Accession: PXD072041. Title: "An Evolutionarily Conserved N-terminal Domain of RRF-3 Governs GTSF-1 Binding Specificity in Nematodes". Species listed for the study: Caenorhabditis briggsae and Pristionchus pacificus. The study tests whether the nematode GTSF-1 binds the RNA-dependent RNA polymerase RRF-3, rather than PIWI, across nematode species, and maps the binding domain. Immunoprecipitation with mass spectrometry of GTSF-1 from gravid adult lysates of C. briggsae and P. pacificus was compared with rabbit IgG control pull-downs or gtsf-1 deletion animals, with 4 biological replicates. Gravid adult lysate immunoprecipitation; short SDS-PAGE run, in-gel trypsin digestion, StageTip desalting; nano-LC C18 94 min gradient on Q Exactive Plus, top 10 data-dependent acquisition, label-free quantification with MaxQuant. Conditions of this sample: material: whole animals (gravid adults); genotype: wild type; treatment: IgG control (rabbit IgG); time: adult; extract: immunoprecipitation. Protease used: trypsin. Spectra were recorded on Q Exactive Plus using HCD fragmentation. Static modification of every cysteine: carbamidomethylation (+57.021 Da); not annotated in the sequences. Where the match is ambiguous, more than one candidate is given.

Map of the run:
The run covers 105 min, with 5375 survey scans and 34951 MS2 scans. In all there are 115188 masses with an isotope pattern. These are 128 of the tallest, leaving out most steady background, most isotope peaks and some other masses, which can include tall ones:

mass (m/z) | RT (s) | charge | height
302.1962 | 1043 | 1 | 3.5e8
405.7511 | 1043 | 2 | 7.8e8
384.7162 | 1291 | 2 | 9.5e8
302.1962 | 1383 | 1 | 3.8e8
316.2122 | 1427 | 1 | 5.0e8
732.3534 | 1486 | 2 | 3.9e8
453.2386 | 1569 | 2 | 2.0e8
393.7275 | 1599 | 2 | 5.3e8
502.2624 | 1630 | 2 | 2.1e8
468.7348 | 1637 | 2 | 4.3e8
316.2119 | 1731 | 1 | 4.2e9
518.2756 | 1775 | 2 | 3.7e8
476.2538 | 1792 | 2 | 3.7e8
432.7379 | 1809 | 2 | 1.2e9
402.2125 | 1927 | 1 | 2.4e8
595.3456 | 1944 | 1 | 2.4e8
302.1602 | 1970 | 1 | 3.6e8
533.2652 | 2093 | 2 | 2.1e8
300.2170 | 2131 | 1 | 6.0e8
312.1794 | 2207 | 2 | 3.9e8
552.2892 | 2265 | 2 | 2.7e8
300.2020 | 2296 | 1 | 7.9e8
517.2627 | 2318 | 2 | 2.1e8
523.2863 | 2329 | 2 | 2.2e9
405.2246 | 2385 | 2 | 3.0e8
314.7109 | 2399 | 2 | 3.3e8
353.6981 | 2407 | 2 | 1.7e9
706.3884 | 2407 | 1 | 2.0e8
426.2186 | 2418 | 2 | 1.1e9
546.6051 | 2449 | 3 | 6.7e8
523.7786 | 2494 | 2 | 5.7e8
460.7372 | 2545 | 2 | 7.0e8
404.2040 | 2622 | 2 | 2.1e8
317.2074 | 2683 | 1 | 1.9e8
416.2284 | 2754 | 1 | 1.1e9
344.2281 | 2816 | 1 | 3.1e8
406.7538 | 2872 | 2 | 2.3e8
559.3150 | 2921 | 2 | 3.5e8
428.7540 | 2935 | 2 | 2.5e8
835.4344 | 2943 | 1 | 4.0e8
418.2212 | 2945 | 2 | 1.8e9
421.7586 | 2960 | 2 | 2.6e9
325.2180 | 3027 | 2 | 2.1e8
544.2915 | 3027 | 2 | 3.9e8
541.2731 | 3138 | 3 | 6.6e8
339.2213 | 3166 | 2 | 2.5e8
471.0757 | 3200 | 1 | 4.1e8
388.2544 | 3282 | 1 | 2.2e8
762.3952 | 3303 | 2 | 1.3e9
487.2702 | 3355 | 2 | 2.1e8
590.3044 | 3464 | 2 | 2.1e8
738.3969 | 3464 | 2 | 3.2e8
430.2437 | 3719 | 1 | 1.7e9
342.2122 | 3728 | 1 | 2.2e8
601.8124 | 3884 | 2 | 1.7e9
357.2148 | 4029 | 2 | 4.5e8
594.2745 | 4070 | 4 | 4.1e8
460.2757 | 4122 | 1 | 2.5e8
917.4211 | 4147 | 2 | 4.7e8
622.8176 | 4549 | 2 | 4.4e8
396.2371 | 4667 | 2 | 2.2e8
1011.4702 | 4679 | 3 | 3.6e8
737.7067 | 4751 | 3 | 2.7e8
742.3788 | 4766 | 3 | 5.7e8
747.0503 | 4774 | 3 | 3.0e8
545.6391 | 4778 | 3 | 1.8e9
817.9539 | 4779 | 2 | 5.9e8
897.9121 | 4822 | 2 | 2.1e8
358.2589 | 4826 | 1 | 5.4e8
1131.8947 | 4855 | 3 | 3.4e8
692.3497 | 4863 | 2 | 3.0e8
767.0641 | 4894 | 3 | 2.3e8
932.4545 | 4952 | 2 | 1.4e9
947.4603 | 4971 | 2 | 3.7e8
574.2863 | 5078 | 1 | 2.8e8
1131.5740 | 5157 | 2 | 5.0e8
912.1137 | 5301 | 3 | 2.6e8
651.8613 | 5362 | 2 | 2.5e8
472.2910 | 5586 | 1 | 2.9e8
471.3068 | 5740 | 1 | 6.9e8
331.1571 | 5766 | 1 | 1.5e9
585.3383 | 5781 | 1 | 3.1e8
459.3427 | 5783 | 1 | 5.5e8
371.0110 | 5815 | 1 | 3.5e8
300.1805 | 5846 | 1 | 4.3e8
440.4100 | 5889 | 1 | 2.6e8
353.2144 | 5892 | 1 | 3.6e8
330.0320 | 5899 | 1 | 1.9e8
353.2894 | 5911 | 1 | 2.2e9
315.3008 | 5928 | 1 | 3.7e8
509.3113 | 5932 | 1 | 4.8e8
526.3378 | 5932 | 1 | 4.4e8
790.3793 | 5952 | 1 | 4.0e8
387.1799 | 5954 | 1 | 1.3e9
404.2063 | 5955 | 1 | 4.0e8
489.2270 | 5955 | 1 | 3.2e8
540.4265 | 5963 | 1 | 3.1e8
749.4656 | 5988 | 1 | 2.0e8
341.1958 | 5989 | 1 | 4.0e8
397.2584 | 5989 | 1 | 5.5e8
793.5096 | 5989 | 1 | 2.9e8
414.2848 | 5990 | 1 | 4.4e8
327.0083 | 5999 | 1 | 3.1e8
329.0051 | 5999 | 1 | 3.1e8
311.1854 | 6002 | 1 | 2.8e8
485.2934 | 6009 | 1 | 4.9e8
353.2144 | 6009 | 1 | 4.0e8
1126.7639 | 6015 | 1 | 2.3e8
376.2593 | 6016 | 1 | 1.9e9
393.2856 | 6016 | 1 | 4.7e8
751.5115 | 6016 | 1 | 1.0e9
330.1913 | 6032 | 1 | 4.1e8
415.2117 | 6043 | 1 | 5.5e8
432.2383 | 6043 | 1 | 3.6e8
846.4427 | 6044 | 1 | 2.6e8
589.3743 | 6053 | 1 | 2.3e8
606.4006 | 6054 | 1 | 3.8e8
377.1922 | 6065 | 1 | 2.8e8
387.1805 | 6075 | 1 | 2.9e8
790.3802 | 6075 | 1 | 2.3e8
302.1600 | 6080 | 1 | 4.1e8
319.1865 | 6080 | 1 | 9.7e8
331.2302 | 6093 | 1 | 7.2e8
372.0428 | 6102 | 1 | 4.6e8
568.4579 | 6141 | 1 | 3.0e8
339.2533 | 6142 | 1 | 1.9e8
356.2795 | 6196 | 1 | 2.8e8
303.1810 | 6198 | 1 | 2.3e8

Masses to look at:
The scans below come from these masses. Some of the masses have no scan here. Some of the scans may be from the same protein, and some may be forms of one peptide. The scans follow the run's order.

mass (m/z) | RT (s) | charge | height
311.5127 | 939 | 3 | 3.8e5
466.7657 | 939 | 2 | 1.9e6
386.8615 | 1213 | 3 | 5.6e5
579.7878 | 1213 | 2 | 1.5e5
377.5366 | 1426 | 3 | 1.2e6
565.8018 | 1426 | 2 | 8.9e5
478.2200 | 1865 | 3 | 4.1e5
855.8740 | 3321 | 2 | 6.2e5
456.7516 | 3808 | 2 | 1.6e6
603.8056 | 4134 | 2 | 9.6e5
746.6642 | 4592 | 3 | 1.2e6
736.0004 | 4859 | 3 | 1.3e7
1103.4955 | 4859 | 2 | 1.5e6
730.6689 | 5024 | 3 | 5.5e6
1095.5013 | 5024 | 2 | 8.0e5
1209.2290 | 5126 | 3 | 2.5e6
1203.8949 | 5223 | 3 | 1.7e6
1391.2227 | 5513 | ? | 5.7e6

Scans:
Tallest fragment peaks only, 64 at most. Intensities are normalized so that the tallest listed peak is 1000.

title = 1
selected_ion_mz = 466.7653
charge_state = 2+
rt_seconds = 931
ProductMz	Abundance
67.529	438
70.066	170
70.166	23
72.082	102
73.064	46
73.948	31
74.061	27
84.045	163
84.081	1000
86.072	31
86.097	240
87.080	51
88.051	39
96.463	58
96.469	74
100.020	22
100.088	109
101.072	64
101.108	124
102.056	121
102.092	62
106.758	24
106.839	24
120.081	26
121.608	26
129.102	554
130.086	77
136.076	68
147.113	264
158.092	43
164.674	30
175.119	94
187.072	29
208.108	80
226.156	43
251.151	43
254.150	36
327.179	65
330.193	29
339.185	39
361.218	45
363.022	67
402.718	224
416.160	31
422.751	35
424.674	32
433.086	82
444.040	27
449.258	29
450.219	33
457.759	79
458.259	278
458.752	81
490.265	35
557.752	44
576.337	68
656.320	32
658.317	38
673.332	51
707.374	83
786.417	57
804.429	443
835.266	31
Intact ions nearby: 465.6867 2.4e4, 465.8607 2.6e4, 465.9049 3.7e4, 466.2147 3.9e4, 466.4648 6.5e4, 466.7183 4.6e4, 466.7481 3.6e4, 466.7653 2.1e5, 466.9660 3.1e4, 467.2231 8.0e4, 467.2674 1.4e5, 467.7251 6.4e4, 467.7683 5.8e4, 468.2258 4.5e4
Explained peaks: 70.066 = P immonium | 74.061 = T immonium | 84.045 = Q-NH3 immonium | 84.081 = K-NH3 immonium | 86.097 = L/I immonium | 101.072 = Q immonium | 101.108 = a1 | 129.102 = y1-H2O | 130.086 = y1-NH3 | 147.113 = y1 | 226.156 = b2 | 339.185 = b3-H2O | 402.718 = y7^2 | 457.759 = p-H2O^2 | 576.337 = y5 | 673.332 = b6 | 707.374 = y6 | 786.417 = b7 | 804.429 = y7
Sequences that fit: {"KPMSQTLK": "98%"}
From: Emb-9 (WBGene00092082, A0A2A6BQ56, Pristionchus pacificus)

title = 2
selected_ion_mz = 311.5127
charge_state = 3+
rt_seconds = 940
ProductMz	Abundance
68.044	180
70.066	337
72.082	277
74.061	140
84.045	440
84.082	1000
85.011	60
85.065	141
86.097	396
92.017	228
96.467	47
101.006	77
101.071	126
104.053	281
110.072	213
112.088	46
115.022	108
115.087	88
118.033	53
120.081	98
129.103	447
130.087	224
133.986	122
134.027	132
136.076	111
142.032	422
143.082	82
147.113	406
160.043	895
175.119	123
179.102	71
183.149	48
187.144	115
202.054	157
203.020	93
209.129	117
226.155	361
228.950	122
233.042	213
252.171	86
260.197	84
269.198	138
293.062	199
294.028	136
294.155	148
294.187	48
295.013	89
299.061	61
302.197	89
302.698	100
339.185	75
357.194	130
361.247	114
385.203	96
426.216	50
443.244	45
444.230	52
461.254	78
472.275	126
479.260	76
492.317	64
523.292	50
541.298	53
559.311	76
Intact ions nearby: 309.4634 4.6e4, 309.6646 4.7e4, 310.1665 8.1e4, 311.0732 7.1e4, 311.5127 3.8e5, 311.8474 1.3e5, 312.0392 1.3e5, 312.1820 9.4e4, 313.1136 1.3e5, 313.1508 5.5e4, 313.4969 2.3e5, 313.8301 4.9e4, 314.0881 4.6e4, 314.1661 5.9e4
Explained peaks: 70.066 = P immonium | 74.061 = y1^2 | 84.045 = Q-NH3 immonium | 84.082 = K-NH3 immonium | 86.097 = L/I immonium | 101.071 = Q immonium | 104.053 = M immonium | 129.103 = y1-H2O | 130.087 = y1-NH3 | 147.113 = y1 | 179.102 = b3^2 | 209.129 = b2-NH3 | 226.155 = b2 | 260.197 = y2 | 339.185 = b3-H2O | 357.194 = b3 | 361.247 = y3 | 385.203 = b7-NH3^2 | 426.216 = b4-H2O | 444.230 = b4 | 472.275 = y4-NH3 | 559.311 = y5-NH3
Sequences that fit: {"KPMSQTLK": "99%"}
From: Emb-9 (WBGene00092082, A0A2A6BQ56, Pristionchus pacificus)

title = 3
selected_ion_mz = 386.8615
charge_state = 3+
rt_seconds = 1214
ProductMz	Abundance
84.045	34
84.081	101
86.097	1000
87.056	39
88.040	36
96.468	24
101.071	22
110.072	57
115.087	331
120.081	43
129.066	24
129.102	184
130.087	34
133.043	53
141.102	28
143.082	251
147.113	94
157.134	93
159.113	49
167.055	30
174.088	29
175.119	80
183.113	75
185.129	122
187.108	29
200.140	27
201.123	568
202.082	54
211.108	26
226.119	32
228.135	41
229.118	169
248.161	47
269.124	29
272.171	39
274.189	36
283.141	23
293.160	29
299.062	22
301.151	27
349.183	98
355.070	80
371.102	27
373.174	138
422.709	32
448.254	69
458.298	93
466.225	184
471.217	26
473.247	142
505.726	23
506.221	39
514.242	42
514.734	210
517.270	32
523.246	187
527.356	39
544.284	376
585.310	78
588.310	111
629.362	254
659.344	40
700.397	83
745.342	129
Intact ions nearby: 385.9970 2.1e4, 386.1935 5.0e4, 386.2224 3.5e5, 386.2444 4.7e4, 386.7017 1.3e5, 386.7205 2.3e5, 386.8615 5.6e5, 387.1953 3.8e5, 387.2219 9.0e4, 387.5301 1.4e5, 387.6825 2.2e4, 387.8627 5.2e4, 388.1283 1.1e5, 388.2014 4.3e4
Explained peaks: 86.097 = L/I immonium | 87.056 = N immonium | 110.072 = H immonium | 133.043 = C(cam) immonium | 175.119 = y1 | 200.140 = a2 | 211.108 = b2-NH3 | 228.135 = b2 | 283.141 = NSV-H2O internal | 293.160 = y5^2 | 301.151 = NSV internal | 349.183 = y3 | 373.174 = y6^2 | 422.709 = y7^2 | 448.254 = y4 | 466.225 = y8^2 | 514.242 = y9-H2O^2 | 514.734 = y9-NH3^2 | 523.246 = y9^2 | 585.310 = y5 | 745.342 = y6
Sequences that fit: {"INSVCHVSSR": "99%"}
From: Emb-9 (WBGene00092082, A0A2A6BQ56, Pristionchus pacificus)

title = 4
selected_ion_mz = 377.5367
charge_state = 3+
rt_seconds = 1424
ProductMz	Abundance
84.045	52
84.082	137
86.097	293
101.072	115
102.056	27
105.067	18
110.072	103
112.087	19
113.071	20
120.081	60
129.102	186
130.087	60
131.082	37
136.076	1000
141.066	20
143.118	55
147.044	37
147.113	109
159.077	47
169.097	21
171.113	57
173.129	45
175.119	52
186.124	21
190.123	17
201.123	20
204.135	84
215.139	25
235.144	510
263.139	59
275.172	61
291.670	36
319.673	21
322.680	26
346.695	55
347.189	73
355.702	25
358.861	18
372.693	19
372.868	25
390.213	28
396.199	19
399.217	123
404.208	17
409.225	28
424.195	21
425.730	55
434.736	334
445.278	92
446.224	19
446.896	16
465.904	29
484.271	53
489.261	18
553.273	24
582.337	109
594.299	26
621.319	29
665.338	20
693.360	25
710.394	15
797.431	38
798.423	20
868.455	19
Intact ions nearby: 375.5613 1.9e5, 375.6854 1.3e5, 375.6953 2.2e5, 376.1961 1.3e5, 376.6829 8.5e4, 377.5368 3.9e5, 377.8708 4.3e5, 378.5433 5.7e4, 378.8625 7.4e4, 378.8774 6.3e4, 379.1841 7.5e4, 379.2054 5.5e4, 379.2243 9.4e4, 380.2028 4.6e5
Explained peaks: 84.045 = Q-NH3 immonium | 84.082 = K-NH3 immonium | 86.097 = L/I immonium | 101.072 = Q immonium | 110.072 = H immonium | 129.102 = y1-H2O | 130.087 = y1-NH3 | 131.082 = AS-CO internal | 136.076 = Y immonium | 141.066 = AS-H2O internal | 143.118 = VA-CO internal | 147.113 = y1 | 159.077 = AS internal | 171.113 = VA internal | 186.124 = y2-H2O | 204.135 = y2 | 235.144 = a2 | 263.139 = b2 | 275.172 = y3 | 291.670 = y6^2 | 347.189 = y7-NH3^2 | 355.702 = y7^2 | 390.213 = y8-H2O^2 | 399.217 = y8^2 | 424.195 = ASQH internal | 425.730 = y9-H2O^2 | 434.736 = y9^2 | 445.278 = y5 | 484.271 = y10^2 | 582.337 = y6 | 710.394 = y7 | 797.431 = y8
Sequences that fit: {"YVASQHGLAGK": "99%"}
From: Glutathione S-transferase (WBGene00099367, A0A2A6B6X0, Pristionchus pacificus)

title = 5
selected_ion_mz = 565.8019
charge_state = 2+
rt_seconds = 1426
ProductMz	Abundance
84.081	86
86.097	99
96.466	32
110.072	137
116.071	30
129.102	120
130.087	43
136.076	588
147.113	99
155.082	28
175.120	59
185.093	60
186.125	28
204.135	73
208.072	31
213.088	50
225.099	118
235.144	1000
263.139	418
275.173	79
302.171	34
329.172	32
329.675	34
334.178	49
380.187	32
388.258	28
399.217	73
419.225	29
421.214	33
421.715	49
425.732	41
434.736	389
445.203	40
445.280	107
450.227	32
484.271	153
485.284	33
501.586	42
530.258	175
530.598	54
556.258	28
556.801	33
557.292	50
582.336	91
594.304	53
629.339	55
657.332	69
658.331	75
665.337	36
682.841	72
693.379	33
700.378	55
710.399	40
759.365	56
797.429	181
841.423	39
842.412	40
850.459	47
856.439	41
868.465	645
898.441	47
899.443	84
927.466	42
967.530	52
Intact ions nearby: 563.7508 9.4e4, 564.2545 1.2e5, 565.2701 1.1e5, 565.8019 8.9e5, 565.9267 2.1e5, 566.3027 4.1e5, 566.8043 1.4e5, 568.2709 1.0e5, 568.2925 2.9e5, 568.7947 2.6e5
The same neutral mass as scan 4, at another charge and at about the same time. Shared peaks include scan 4's y3, y5, y6, y7, y8, y8^2, y9^2 and y10^2.
Explained peaks: 84.081 = K-NH3 immonium | 86.097 = L/I immonium | 110.072 = H immonium | 129.102 = y1-H2O | 130.087 = y1-NH3 | 136.076 = Y immonium | 147.113 = y1 | 186.125 = y2-H2O | 204.135 = y2 | 235.144 = a2 | 263.139 = b2 | 275.173 = y3 | 334.178 = b3 | 388.258 = y4 | 399.217 = y8^2 | 421.214 = b4 | 425.732 = y9-H2O^2 | 434.736 = y9^2 | 445.280 = y5 | 484.271 = y10^2 | 556.801 = p-H2O^2 | 557.292 = p-NH3^2 | 582.336 = y6 | 693.379 = y7-NH3 | 710.399 = y7 | 797.429 = y8 | 850.459 = y9-H2O | 856.439 = b8 | 868.465 = y9 | 927.466 = b9 | 967.530 = y10
Sequences that fit: {"YVASQHGLAGK": "99%"}
From: Glutathione S-transferase (WBGene00099367, A0A2A6B6X0, Pristionchus pacificus)

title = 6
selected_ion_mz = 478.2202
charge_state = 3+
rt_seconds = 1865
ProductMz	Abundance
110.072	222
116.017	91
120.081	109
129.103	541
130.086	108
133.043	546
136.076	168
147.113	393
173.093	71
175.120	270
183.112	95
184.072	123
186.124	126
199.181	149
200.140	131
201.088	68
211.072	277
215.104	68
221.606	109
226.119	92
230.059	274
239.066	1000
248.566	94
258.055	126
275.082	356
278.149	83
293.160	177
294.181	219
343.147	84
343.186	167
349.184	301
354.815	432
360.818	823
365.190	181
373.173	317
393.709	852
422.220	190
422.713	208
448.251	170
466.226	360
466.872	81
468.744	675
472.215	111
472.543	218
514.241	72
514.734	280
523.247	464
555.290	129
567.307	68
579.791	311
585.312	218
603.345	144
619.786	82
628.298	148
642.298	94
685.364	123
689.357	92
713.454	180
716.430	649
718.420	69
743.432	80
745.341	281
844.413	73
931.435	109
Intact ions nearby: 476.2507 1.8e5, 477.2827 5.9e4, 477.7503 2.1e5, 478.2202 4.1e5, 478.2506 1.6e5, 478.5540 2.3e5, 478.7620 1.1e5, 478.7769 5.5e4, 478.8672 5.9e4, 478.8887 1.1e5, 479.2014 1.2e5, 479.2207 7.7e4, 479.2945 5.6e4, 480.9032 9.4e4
Relative to scan 3, this peptide measures about 274.08 Da heavier. Recurring here: that scan's y4, y5, y5^2, y6, y6^2, y7^2, y8^2 and y9^2.
Explained peaks: 110.072 = H immonium | 133.043 = a1 | 175.120 = y1 | 258.055 = b2-NH3 | 275.082 = b2 | 293.160 = y5^2 | 349.184 = y3 | 373.173 = y6^2 | 422.713 = y7^2 | 448.251 = y4 | 466.226 = y8^2 | 472.215 = p-H2O^3 | 472.543 = p-NH3^3 | 514.241 = y9-H2O^2 | 514.734 = y9-NH3^2 | 523.247 = y9^2 | 567.307 = y5-H2O | 579.791 = y10^2 | 585.312 = y5 | 628.298 = y11-NH3^2 | 745.341 = y6 | 844.413 = y7 | 931.435 = y8
Sequences that fit: {"CNINSVCHVSSR": "99%"}
From: Emb-9 (WBGene00092082, A0A2A6BQ56, Pristionchus pacificus)

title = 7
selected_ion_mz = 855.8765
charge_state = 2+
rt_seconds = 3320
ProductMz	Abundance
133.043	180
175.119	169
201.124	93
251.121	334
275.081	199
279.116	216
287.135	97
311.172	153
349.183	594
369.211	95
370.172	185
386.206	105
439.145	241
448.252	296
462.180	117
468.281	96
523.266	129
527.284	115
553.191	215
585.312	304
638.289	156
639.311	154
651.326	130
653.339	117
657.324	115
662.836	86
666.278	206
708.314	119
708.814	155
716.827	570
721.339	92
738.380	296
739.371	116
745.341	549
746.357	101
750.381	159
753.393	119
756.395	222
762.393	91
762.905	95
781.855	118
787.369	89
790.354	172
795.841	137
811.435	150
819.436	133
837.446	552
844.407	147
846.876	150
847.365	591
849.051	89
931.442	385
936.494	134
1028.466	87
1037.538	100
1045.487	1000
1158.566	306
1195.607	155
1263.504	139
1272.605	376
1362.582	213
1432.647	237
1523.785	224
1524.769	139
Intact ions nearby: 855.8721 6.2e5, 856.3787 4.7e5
Relative to scan 6, this peptide measures about 278.10 Da heavier. The peaks in common include scan 6's y1, y3, y4, y5, y6, y7 and y8. Shifted by that mass: scan 6's b2 to 553.191 (b4 here).
Explained peaks: 133.043 = C(cam) immonium | 175.119 = y1 | 251.121 = a2 | 275.081 = CN internal | 279.116 = b2 | 349.183 = y3 | 439.145 = b3 | 448.252 = y4 | 553.191 = b4 | 585.312 = y5 | 666.278 = b5 | 708.314 = y12-NH3^2 | 708.814 = y12-NH3^2 isotope | 716.827 = y12^2 | 745.341 = y6 | 781.855 = y13-NH3^2 | 790.354 = y13^2 | 844.407 = y7 | 846.876 = p-H2O^2 | 847.365 = p-NH3^2 | 931.442 = y8 | 1028.466 = y9-NH3 | 1045.487 = y9 | 1158.566 = y10 | 1263.504 = b10 | 1272.605 = y11 | 1362.582 = b11 | 1432.647 = y12
Sequences that fit: {"MFCNINSVCHVSSR": "99%"}
From: Emb-9 (WBGene00092082, A0A2A6BQ56, Pristionchus pacificus)

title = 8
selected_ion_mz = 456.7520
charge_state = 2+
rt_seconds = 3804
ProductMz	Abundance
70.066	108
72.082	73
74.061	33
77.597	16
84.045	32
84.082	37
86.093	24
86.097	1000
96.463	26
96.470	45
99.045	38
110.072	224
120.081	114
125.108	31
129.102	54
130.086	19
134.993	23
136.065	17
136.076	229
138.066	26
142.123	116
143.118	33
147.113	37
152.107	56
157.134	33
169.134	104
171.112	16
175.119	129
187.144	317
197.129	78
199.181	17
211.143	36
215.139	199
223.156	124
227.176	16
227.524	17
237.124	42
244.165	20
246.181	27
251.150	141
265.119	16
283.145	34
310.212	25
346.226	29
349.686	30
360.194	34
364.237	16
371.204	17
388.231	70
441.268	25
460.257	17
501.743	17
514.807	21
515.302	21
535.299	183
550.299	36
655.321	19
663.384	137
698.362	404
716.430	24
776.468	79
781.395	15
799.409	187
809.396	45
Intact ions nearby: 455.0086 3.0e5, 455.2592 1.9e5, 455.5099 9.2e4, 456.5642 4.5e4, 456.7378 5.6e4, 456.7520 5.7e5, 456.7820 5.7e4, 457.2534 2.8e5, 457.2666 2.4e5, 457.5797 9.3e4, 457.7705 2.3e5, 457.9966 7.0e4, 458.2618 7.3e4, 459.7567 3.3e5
Explained peaks: 72.082 = V immonium | 74.061 = T immonium | 86.097 = L/I immonium | 120.081 = F immonium | 136.076 = Y immonium | 175.119 = y1 | 187.144 = a2 | 197.129 = b2-H2O | 215.139 = b2 | 237.124 = TY-CO internal | 265.119 = TY internal | 349.686 = y5^2 | 360.194 = b3-H2O | 371.204 = y3-NH3 | 388.231 = y3 | 535.299 = y4 | 698.362 = y5 | 781.395 = y6-H2O | 799.409 = y6
Sequences that fit: {"LTYFNVR": "98%"}
From: Glutathione S-transferase (WBGene00099367, A0A2A6B6X0, Pristionchus pacificus)

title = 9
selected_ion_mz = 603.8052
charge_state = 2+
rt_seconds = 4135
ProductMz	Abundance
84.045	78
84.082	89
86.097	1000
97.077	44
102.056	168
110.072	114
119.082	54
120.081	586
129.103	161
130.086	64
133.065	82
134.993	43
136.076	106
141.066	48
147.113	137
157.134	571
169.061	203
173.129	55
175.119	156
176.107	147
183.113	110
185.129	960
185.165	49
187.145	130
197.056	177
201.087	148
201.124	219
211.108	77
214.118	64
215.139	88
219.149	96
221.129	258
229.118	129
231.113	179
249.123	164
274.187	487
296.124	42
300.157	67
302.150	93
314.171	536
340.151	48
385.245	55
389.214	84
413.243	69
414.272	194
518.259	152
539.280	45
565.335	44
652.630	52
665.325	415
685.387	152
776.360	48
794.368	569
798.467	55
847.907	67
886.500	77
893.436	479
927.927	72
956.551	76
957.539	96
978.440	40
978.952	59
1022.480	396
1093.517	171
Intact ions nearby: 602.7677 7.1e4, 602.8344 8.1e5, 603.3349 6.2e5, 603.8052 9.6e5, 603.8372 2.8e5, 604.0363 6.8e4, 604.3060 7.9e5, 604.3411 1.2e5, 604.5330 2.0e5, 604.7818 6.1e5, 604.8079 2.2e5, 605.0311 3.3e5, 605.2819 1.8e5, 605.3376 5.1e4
Explained peaks: 84.045 = E-H2O immonium | 86.097 = L/I immonium | 102.056 = E immonium | 120.081 = F immonium | 157.134 = a2 | 175.119 = y1 | 185.129 = b2 | 201.087 = AE internal | 201.124 = EV-CO internal | 211.108 = EV-H2O internal | 229.118 = EV internal | 274.187 = y2 | 300.157 = AEV internal | 314.171 = b3 | 385.245 = a4 | 389.214 = y3 | 413.243 = b4 | 518.259 = y4 | 665.325 = y5 | 776.360 = y6-H2O | 794.368 = y6 | 893.436 = y7 | 1022.480 = y8 | 1093.517 = y9
Sequences that fit: {"LAEVEFEDVR": "99%"}
From: Glutathione S-transferase (WBGene00099367, A0A2A6B6X0, Pristionchus pacificus)

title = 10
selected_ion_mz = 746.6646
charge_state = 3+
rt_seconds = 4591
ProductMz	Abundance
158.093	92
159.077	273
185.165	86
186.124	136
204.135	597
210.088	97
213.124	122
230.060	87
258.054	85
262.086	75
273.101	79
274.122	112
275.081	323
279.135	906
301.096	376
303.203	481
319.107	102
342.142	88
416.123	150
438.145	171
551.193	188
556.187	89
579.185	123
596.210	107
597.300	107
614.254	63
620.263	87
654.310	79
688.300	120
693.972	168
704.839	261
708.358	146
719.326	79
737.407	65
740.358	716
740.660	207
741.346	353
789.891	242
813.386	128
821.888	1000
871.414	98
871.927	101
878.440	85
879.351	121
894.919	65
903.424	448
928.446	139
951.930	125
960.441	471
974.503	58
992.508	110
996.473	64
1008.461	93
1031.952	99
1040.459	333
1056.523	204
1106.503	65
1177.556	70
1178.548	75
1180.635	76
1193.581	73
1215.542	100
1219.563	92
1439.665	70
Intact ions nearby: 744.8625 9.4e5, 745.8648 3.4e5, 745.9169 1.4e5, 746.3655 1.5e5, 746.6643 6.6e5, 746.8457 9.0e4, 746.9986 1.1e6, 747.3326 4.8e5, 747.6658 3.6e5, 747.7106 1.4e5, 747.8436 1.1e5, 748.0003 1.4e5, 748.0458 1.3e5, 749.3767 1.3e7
Explained peaks: 159.077 = b2 | 186.124 = y2-H2O | 204.135 = y2 | 262.086 = TC internal | 275.081 = CN internal | 301.096 = b3-H2O | 303.203 = y3 | 319.107 = b3 | 416.123 = b4-NH3 | 438.145 = CNY internal | 579.185 = b5-NH3 | 596.210 = b5 | 654.310 = y11^2 | 693.972 = y17^3 | 704.839 = y12^2 | 708.358 = y13-CH4SO^2 | 740.358 = y13^2 | 740.660 = p-H2O^3 | 789.891 = y14-CH4SO^2 | 821.888 = y14^2 | 903.424 = y15^2 | 928.446 = y16-CH4SO^2 | 951.930 = y16-NH3^2 | 960.441 = y16^2 | 1008.461 = y17-CH4SO^2 | 1031.952 = y17-NH3^2 | 1040.459 = y17^2 | 1056.523 = y9 | 1193.581 = y10
Sequences that fit: {"GTCNYYATNHGFW(diox)M(ox)AIVGK": "85%", "something else": "15%"}
From: Emb-9 (WBGene00092082, A0A2A6BQ56, Pristionchus pacificus)

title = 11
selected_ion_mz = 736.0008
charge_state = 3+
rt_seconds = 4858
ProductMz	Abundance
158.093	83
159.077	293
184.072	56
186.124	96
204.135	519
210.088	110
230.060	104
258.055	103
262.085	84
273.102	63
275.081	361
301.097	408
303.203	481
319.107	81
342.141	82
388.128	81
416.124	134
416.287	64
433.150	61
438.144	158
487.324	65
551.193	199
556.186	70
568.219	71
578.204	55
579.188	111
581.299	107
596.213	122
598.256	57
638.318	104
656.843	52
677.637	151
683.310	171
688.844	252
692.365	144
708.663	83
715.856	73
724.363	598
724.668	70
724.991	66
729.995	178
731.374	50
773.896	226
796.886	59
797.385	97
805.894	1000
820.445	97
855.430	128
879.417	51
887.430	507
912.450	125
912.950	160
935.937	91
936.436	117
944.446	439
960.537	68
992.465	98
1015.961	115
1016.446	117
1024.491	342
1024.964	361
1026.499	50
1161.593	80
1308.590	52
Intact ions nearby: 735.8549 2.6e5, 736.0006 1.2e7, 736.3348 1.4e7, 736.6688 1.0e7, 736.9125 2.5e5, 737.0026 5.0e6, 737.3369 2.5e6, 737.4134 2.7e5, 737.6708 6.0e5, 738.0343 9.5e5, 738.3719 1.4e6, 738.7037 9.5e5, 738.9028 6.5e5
Relative to scan 10, this peptide measures about 31.99 Da lighter. Recurring here: scan 10's b2, b3, b5, y2 and y3. Shifted by that mass, divided by the ion's charge: that scan's y10 to 1161.593, y11^2 to 638.318, y12^2 to 688.844, y13^2 to 724.363, y14^2 to 805.894.
Explained peaks: 159.077 = b2 | 186.124 = y2-H2O | 204.135 = y2 | 262.085 = TC internal | 275.081 = CN internal | 301.097 = b3-H2O | 303.203 = y3 | 319.107 = b3 | 416.124 = b4-NH3 | 416.287 = y4 | 433.150 = b4 | 438.144 = CNY internal | 487.324 = y5 | 568.219 = a5 | 578.204 = b5-H2O | 579.188 = b5-NH3 | 581.299 = y10^2 | 596.213 = b5 | 638.318 = y11^2 | 656.843 = y12-CH4SO^2 | 683.310 = y17^3 | 688.844 = y12^2 | 692.365 = y13-CH4SO^2 | 715.856 = y13-NH3^2 | 724.363 = y13^2 | 729.995 = p-H2O^3 | 773.896 = y14-CH4SO^2 | 796.886 = y14-H2O^2 | 797.385 = y14-NH3^2 | 805.894 = y14^2 | 820.445 = y7 | 855.430 = y15-CH4SO^2 | 887.430 = y15^2 | 912.450 = y16-CH4SO^2 | 912.950 = y16-CH4SO^2 isotope | 935.937 = y16-NH3^2 | 936.436 = y16-NH3^2 isotope | 944.446 = y16^2 | 960.537 = y9-CH4SO | 1161.593 = y10
Sequences that fit: {"GTCNYYATNHGFWM(ox)AIVGK": "99%"}
From: Emb-9 (WBGene00092082, A0A2A6BQ56, Pristionchus pacificus)

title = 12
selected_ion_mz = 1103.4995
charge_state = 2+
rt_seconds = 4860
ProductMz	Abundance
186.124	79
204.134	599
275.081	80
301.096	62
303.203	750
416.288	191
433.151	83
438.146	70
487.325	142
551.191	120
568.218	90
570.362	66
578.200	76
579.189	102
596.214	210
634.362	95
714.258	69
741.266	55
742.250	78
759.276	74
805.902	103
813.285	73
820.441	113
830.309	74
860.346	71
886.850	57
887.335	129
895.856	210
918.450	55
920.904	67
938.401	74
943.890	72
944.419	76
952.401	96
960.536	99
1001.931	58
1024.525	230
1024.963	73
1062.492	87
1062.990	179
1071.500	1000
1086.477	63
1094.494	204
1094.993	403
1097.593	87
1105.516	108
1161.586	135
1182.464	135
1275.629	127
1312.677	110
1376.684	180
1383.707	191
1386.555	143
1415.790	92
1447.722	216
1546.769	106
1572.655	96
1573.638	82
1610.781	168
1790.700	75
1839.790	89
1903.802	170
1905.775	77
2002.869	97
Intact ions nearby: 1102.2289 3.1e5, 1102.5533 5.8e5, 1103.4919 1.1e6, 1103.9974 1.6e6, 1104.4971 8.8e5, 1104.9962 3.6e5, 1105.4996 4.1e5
Same neutral mass as scan 11, in a different charge state and at about the same time. The peaks in common include that scan's b5, y2, y3, y4, y5, y7, y10 and y14^2.
Explained peaks: 186.124 = y2-H2O | 204.134 = y2 | 275.081 = CN internal | 301.096 = b3-H2O | 303.203 = y3 | 416.288 = y4 | 433.151 = b4 | 438.146 = CNY internal | 487.325 = y5 | 568.218 = a5 | 570.362 = y6-CH4SO | 578.200 = b5-H2O | 579.189 = b5-NH3 | 596.214 = b5 | 634.362 = y6 | 741.266 = b6-H2O | 742.250 = b6-NH3 | 759.276 = b6 | 805.902 = y14^2 | 813.285 = b7-NH3 | 820.441 = y7 | 830.309 = b7 | 860.346 = b14^2 | 886.850 = b15-H2O^2 | 887.335 = b15-NH3^2 | 895.856 = b15^2 | 943.890 = b16-NH3^2 | 952.401 = b16^2 | 960.536 = y9-CH4SO | 1001.931 = b17^2 | 1024.525 = y9 | 1071.500 = p-CH4SO^2 | 1094.494 = p-H2O^2 | 1094.993 = p-NH3^2 | 1097.593 = y10-CH4SO | 1161.586 = y10 | 1182.464 = b10 | 1275.629 = y11 | 1312.677 = y12-CH4SO | 1376.684 = y12 | 1386.555 = b12 | 1447.722 = y13 | 1572.655 = b13 | 1610.781 = y14 | 1790.700 = b15 | 1839.790 = b16-CH4SO | 1903.802 = b16 | 2002.869 = b17
Sequences that fit: {"GTCNYYATNHGFWM(ox)AIVGK": "99%"}
From: Emb-9 (WBGene00092082, A0A2A6BQ56, Pristionchus pacificus)

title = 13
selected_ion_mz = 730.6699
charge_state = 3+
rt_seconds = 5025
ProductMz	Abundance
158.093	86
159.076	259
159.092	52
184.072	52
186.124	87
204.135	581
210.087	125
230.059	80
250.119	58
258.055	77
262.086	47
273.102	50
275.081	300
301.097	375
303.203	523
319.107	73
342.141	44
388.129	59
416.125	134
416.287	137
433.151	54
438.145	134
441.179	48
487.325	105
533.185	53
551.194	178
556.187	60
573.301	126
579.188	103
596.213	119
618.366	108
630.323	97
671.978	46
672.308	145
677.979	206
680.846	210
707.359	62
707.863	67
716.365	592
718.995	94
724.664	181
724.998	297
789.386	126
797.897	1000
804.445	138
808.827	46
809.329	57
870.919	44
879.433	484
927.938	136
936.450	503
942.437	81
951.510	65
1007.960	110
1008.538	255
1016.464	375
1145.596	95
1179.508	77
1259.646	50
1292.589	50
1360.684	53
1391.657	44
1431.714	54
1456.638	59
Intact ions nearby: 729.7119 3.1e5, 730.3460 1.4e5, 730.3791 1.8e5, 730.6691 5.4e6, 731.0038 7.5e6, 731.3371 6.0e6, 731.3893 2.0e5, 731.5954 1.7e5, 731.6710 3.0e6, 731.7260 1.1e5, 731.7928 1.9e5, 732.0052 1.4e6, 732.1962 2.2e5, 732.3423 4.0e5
Compared with scan 11, the neutral mass is about 15.99 Da lighter. The peaks in common include scan 11's b2, b3, b4, b5, y2, y3, y4 and y5. Moved by the same mass, divided by the ion's charge: scan 11's y7 to 804.445, y10 to 1145.596, y10^2 to 573.301, y11^2 to 630.323, y12^2 to 680.846.
Explained peaks: 159.076 = b2 | 159.092 = W immonium | 186.124 = y2-H2O | 204.135 = y2 | 262.086 = TC internal | 275.081 = CN internal | 301.097 = b3-H2O | 303.203 = y3 | 319.107 = b3 | 416.125 = b4-NH3 | 416.287 = y4 | 433.151 = b4 | 438.145 = CNY internal | 441.179 = NYY internal | 487.325 = y5 | 573.301 = y10^2 | 579.188 = b5-NH3 | 596.213 = b5 | 618.366 = y6 | 630.323 = y11^2 | 677.979 = y17^3 | 680.846 = y12^2 | 707.359 = y13-H2O^2 | 707.863 = y13-H2O^2 isotope | 716.365 = y13^2 | 724.664 = p-H2O^3 | 724.998 = p-NH3^3 | 789.386 = y14-NH3^2 | 797.897 = y14^2 | 804.445 = y7 | 870.919 = y15-NH3^2 | 879.433 = y15^2 | 927.938 = y16-NH3^2 | 936.450 = y16^2 | 951.510 = y8 | 1007.960 = y17-NH3^2 | 1008.538 = y9 | 1016.464 = y17^2 | 1145.596 = y10 | 1259.646 = y11 | 1360.684 = y12 | 1431.714 = y13
Sequences that fit: {"GTCNYYATNHGFWMAIVGK": "99%"}
From: Emb-9 (WBGene00092082, A0A2A6BQ56, Pristionchus pacificus)

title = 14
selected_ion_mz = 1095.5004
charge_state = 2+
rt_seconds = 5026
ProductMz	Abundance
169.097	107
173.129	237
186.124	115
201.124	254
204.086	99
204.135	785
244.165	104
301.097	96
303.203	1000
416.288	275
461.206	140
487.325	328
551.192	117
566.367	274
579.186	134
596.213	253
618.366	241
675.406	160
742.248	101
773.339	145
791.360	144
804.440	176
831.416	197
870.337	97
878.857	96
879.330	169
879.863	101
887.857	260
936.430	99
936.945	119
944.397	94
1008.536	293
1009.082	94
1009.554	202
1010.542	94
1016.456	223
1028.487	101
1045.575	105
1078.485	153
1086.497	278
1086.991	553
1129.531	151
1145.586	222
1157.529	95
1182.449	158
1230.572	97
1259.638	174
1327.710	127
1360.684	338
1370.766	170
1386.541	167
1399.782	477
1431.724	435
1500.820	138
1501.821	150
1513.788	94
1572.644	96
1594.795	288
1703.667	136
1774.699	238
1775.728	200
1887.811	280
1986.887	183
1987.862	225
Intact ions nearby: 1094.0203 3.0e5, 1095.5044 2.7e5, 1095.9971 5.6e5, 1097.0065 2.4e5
The same neutral mass as scan 13, at another charge and at about the same time. Recurring here: that scan's y7, y9, y10, y11, y12, y13, y16^2 and y17^2.
Explained peaks: 186.124 = y2-H2O | 204.135 = y2 | 301.097 = b3-H2O | 303.203 = y3 | 416.288 = y4 | 487.325 = y5 | 579.186 = b5-NH3 | 596.213 = b5 | 618.366 = y6 | 742.248 = b6-NH3 | 804.440 = y7 | 878.857 = b15-H2O^2 | 879.330 = b15-NH3^2 | 887.857 = b15^2 | 936.430 = y16^2 | 944.397 = b16^2 | 1008.536 = y9 | 1016.456 = y17^2 | 1086.497 = p-H2O^2 | 1086.991 = p-NH3^2 | 1145.586 = y10 | 1182.449 = b10 | 1259.638 = y11 | 1360.684 = y12 | 1386.541 = b12 | 1431.724 = y13 | 1572.644 = b13 | 1594.795 = y14 | 1703.667 = b14 | 1774.699 = b15 | 1887.811 = b16 | 1986.887 = b17
Sequences that fit: {"GTCNYYATNHGFWMAIVGK": "99%"}
From: Emb-9 (WBGene00092082, A0A2A6BQ56, Pristionchus pacificus)

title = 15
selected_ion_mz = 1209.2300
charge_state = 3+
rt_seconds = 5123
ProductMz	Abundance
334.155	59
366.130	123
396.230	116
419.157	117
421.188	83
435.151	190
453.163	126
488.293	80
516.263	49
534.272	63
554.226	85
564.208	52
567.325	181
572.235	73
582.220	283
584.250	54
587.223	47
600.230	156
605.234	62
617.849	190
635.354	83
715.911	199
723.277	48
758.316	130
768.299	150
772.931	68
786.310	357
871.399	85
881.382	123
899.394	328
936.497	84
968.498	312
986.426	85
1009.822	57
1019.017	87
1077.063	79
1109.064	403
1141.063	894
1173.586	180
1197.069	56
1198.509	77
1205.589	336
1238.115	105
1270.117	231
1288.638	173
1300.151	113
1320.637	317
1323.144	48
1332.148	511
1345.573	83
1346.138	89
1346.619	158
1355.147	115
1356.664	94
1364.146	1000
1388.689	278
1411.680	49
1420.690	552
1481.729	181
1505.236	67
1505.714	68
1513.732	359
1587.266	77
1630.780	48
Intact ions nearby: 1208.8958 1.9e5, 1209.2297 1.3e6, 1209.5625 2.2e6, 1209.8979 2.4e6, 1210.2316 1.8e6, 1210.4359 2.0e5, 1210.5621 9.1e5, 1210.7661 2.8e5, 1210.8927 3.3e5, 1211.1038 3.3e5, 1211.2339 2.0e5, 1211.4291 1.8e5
Explained peaks: 334.155 = FW internal | 366.130 = b3 | 396.230 = y6^2 | 421.188 = SFW internal | 435.151 = b4-H2O | 453.163 = b4 | 488.293 = y8^2 | 534.272 = SFWL internal | 567.325 = y10^2 | 572.235 = a5 | 582.220 = b5-H2O | 584.250 = YSFW internal | 600.230 = b5 | 617.849 = y11^2 | 635.354 = y5 | 715.911 = y13^2 | 758.316 = a6 | 768.299 = b6-H2O | 772.931 = y14^2 | 786.310 = b6 | 871.399 = a7 | 881.382 = b7-H2O | 899.394 = b7 | 936.497 = y17-CH4SO^2 | 968.498 = y17^2 | 986.426 = b8 | 1019.017 = y18^2 | 1109.064 = y20-CH4SO^2 | 1141.063 = y20^2 | 1173.586 = y21-CH4SO^2 | 1197.069 = y21-NH3^2 | 1198.509 = b10-H2O | 1205.589 = y21^2 | 1238.115 = y22-CH4SO^2 | 1270.117 = y22^2 | 1288.638 = y23-CH4SO^2 | 1320.637 = y23^2 | 1332.148 = y24-CH4SO^2 | 1345.573 = b11 | 1355.147 = y24-H2O^2 | 1364.146 = y24^2 | 1388.689 = y25-CH4SO^2 | 1411.680 = y25-H2O^2 | 1420.690 = y25^2 | 1481.729 = y26-CH4SO^2 | 1513.732 = y26^2 | 1587.266 = y27^2 | 1630.780 = y28^2
Sequences that fit: {"SDYSFWLSTEEPM(ox)TPM(ox)M(ox)NPVTGTAIRPYISR": "25%", "SDYSFWLSTEEPM(ox)TP(ox)M(ox)MNPVTGTAIRPYISR": "10%", "SDYSFWLSTEEP(ox)MTPM(ox)M(ox)NPVTGTAIRPYISR": "10%", "SDYSFWLSTEEPM(ox)TP(ox)MM(ox)NPVTGTAIRPYISR": "10%", "something else": "45%"}
Same sequence; the site is what is uncertain.
From: Emb-9 (WBGene00092082, A0A2A6BQ56, Pristionchus pacificus), if the peptide is right

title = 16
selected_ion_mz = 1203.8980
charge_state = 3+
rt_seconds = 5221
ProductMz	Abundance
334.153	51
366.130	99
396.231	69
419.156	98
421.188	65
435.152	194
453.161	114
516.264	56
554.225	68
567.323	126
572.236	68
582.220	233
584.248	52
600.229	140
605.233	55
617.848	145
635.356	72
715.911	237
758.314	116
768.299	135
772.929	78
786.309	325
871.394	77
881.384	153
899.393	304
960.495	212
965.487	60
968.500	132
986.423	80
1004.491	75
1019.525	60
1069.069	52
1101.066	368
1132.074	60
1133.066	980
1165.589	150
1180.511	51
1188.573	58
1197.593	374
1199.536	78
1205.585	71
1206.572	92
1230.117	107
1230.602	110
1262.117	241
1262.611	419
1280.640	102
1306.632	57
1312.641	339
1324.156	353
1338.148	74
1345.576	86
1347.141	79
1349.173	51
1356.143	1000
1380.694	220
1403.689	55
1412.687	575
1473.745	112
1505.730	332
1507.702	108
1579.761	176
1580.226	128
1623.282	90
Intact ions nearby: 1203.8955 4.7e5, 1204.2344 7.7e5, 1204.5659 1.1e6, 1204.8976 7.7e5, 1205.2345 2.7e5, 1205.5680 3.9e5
Explained peaks: 334.153 = FW internal | 366.130 = b3 | 396.231 = y6^2 | 421.188 = SFW internal | 435.152 = b4-H2O | 453.161 = b4 | 567.323 = y10^2 | 572.236 = a5 | 582.220 = b5-H2O | 584.248 = YSFW internal | 600.229 = b5 | 617.848 = y11^2 | 635.356 = y5 | 715.911 = y13^2 | 758.314 = a6 | 768.299 = b6-H2O | 772.929 = y14^2 | 786.309 = b6 | 871.394 = a7 | 881.384 = b7-H2O | 899.393 = b7 | 960.495 = y17^2 | 986.423 = b8 | 1101.066 = y20-CH4SO^2 | 1133.066 = y20^2 | 1165.589 = y21-CH4SO^2 | 1188.573 = y21-H2O^2 | 1197.593 = y21^2 | 1262.117 = y22^2 | 1262.611 = y22^2 isotope | 1312.641 = y23^2 | 1345.576 = b11 | 1347.141 = y24-H2O^2 | 1356.143 = y24^2 | 1380.694 = y25-CH4SO^2 | 1403.689 = y25-H2O^2 | 1412.687 = y25^2 | 1505.730 = y26^2
Sequences that fit: {"SDYSFWLSTEEPM(ox)TPM(ox)MNPVTGTAIRPYISR": "40%", "SDYSFWLSTEEPM(ox)TPMM(ox)NPVTGTAIRPYISR": "40%", "SDYSFWLSTEEPMTPM(ox)M(ox)NPVTGTAIRPYISR": "15%"}
Same sequence; the site is what is uncertain.
From: Emb-9 (WBGene00092082, A0A2A6BQ56, Pristionchus pacificus)

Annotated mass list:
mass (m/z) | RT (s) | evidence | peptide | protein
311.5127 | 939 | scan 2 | KPMSQTLK | Emb-9 (A0A2A6BQ56)
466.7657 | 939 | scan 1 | KPMSQTLK | Emb-9 (A0A2A6BQ56)
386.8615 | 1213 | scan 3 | INSVCHVSSR | Emb-9 (A0A2A6BQ56)
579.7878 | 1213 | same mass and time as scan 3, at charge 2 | INSVCHVSSR | Emb-9 (A0A2A6BQ56)
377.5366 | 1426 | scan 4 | YVASQHGLAGK | Glutathione S-transferase (A0A2A6B6X0)
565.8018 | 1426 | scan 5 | YVASQHGLAGK | Glutathione S-transferase (A0A2A6B6X0)
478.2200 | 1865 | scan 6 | CNINSVCHVSSR | Emb-9 (A0A2A6BQ56)
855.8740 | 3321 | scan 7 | MFCNINSVCHVSSR | Emb-9 (A0A2A6BQ56)
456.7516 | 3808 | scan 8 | LTYFNVR | Glutathione S-transferase (A0A2A6B6X0)
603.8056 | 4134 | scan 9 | LAEVEFEDVR | Glutathione S-transferase (A0A2A6B6X0)
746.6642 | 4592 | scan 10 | GTCNYYATNHGFW(diox)M(ox)AIVGK | Emb-9 (A0A2A6BQ56)
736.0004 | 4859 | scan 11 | GTCNYYATNHGFWM(ox)AIVGK | Emb-9 (A0A2A6BQ56)
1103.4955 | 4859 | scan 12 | GTCNYYATNHGFWM(ox)AIVGK | Emb-9 (A0A2A6BQ56)
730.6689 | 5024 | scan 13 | GTCNYYATNHGFWMAIVGK | Emb-9 (A0A2A6BQ56)
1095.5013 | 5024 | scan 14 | GTCNYYATNHGFWMAIVGK | Emb-9 (A0A2A6BQ56)
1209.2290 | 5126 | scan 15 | SDYSFWLSTEEPM(ox)TPM(ox)M(ox)NPVTGTAIRPYISR (only a guess) | Emb-9 (A0A2A6BQ56), if the peptide is right
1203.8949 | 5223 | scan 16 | SDYSFWLSTEEPM(ox)TPM(ox)MNPVTGTAIRPYISR (site uncertain) | Emb-9 (A0A2A6BQ56)
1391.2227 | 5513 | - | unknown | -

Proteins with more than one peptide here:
- Scans 1, 2, 3, 6, 7, 10, 11, 12, 13, 14 and 16: 6 peptides of Emb-9 (WBGene00092082, A0A2A6BQ56, Pristionchus pacificus). These scans cover residues 1598-1642, 1715-1733 and 1739-1746 of its 1765 residues. Scan 15 may belong here too.
- Scans 4, 5, 8 and 9: 3 peptides of Glutathione S-transferase (WBGene00099367, A0A2A6B6X0, Pristionchus pacificus). These scans cover residues 134-140, 152-161 and 199-209 of its 892 residues.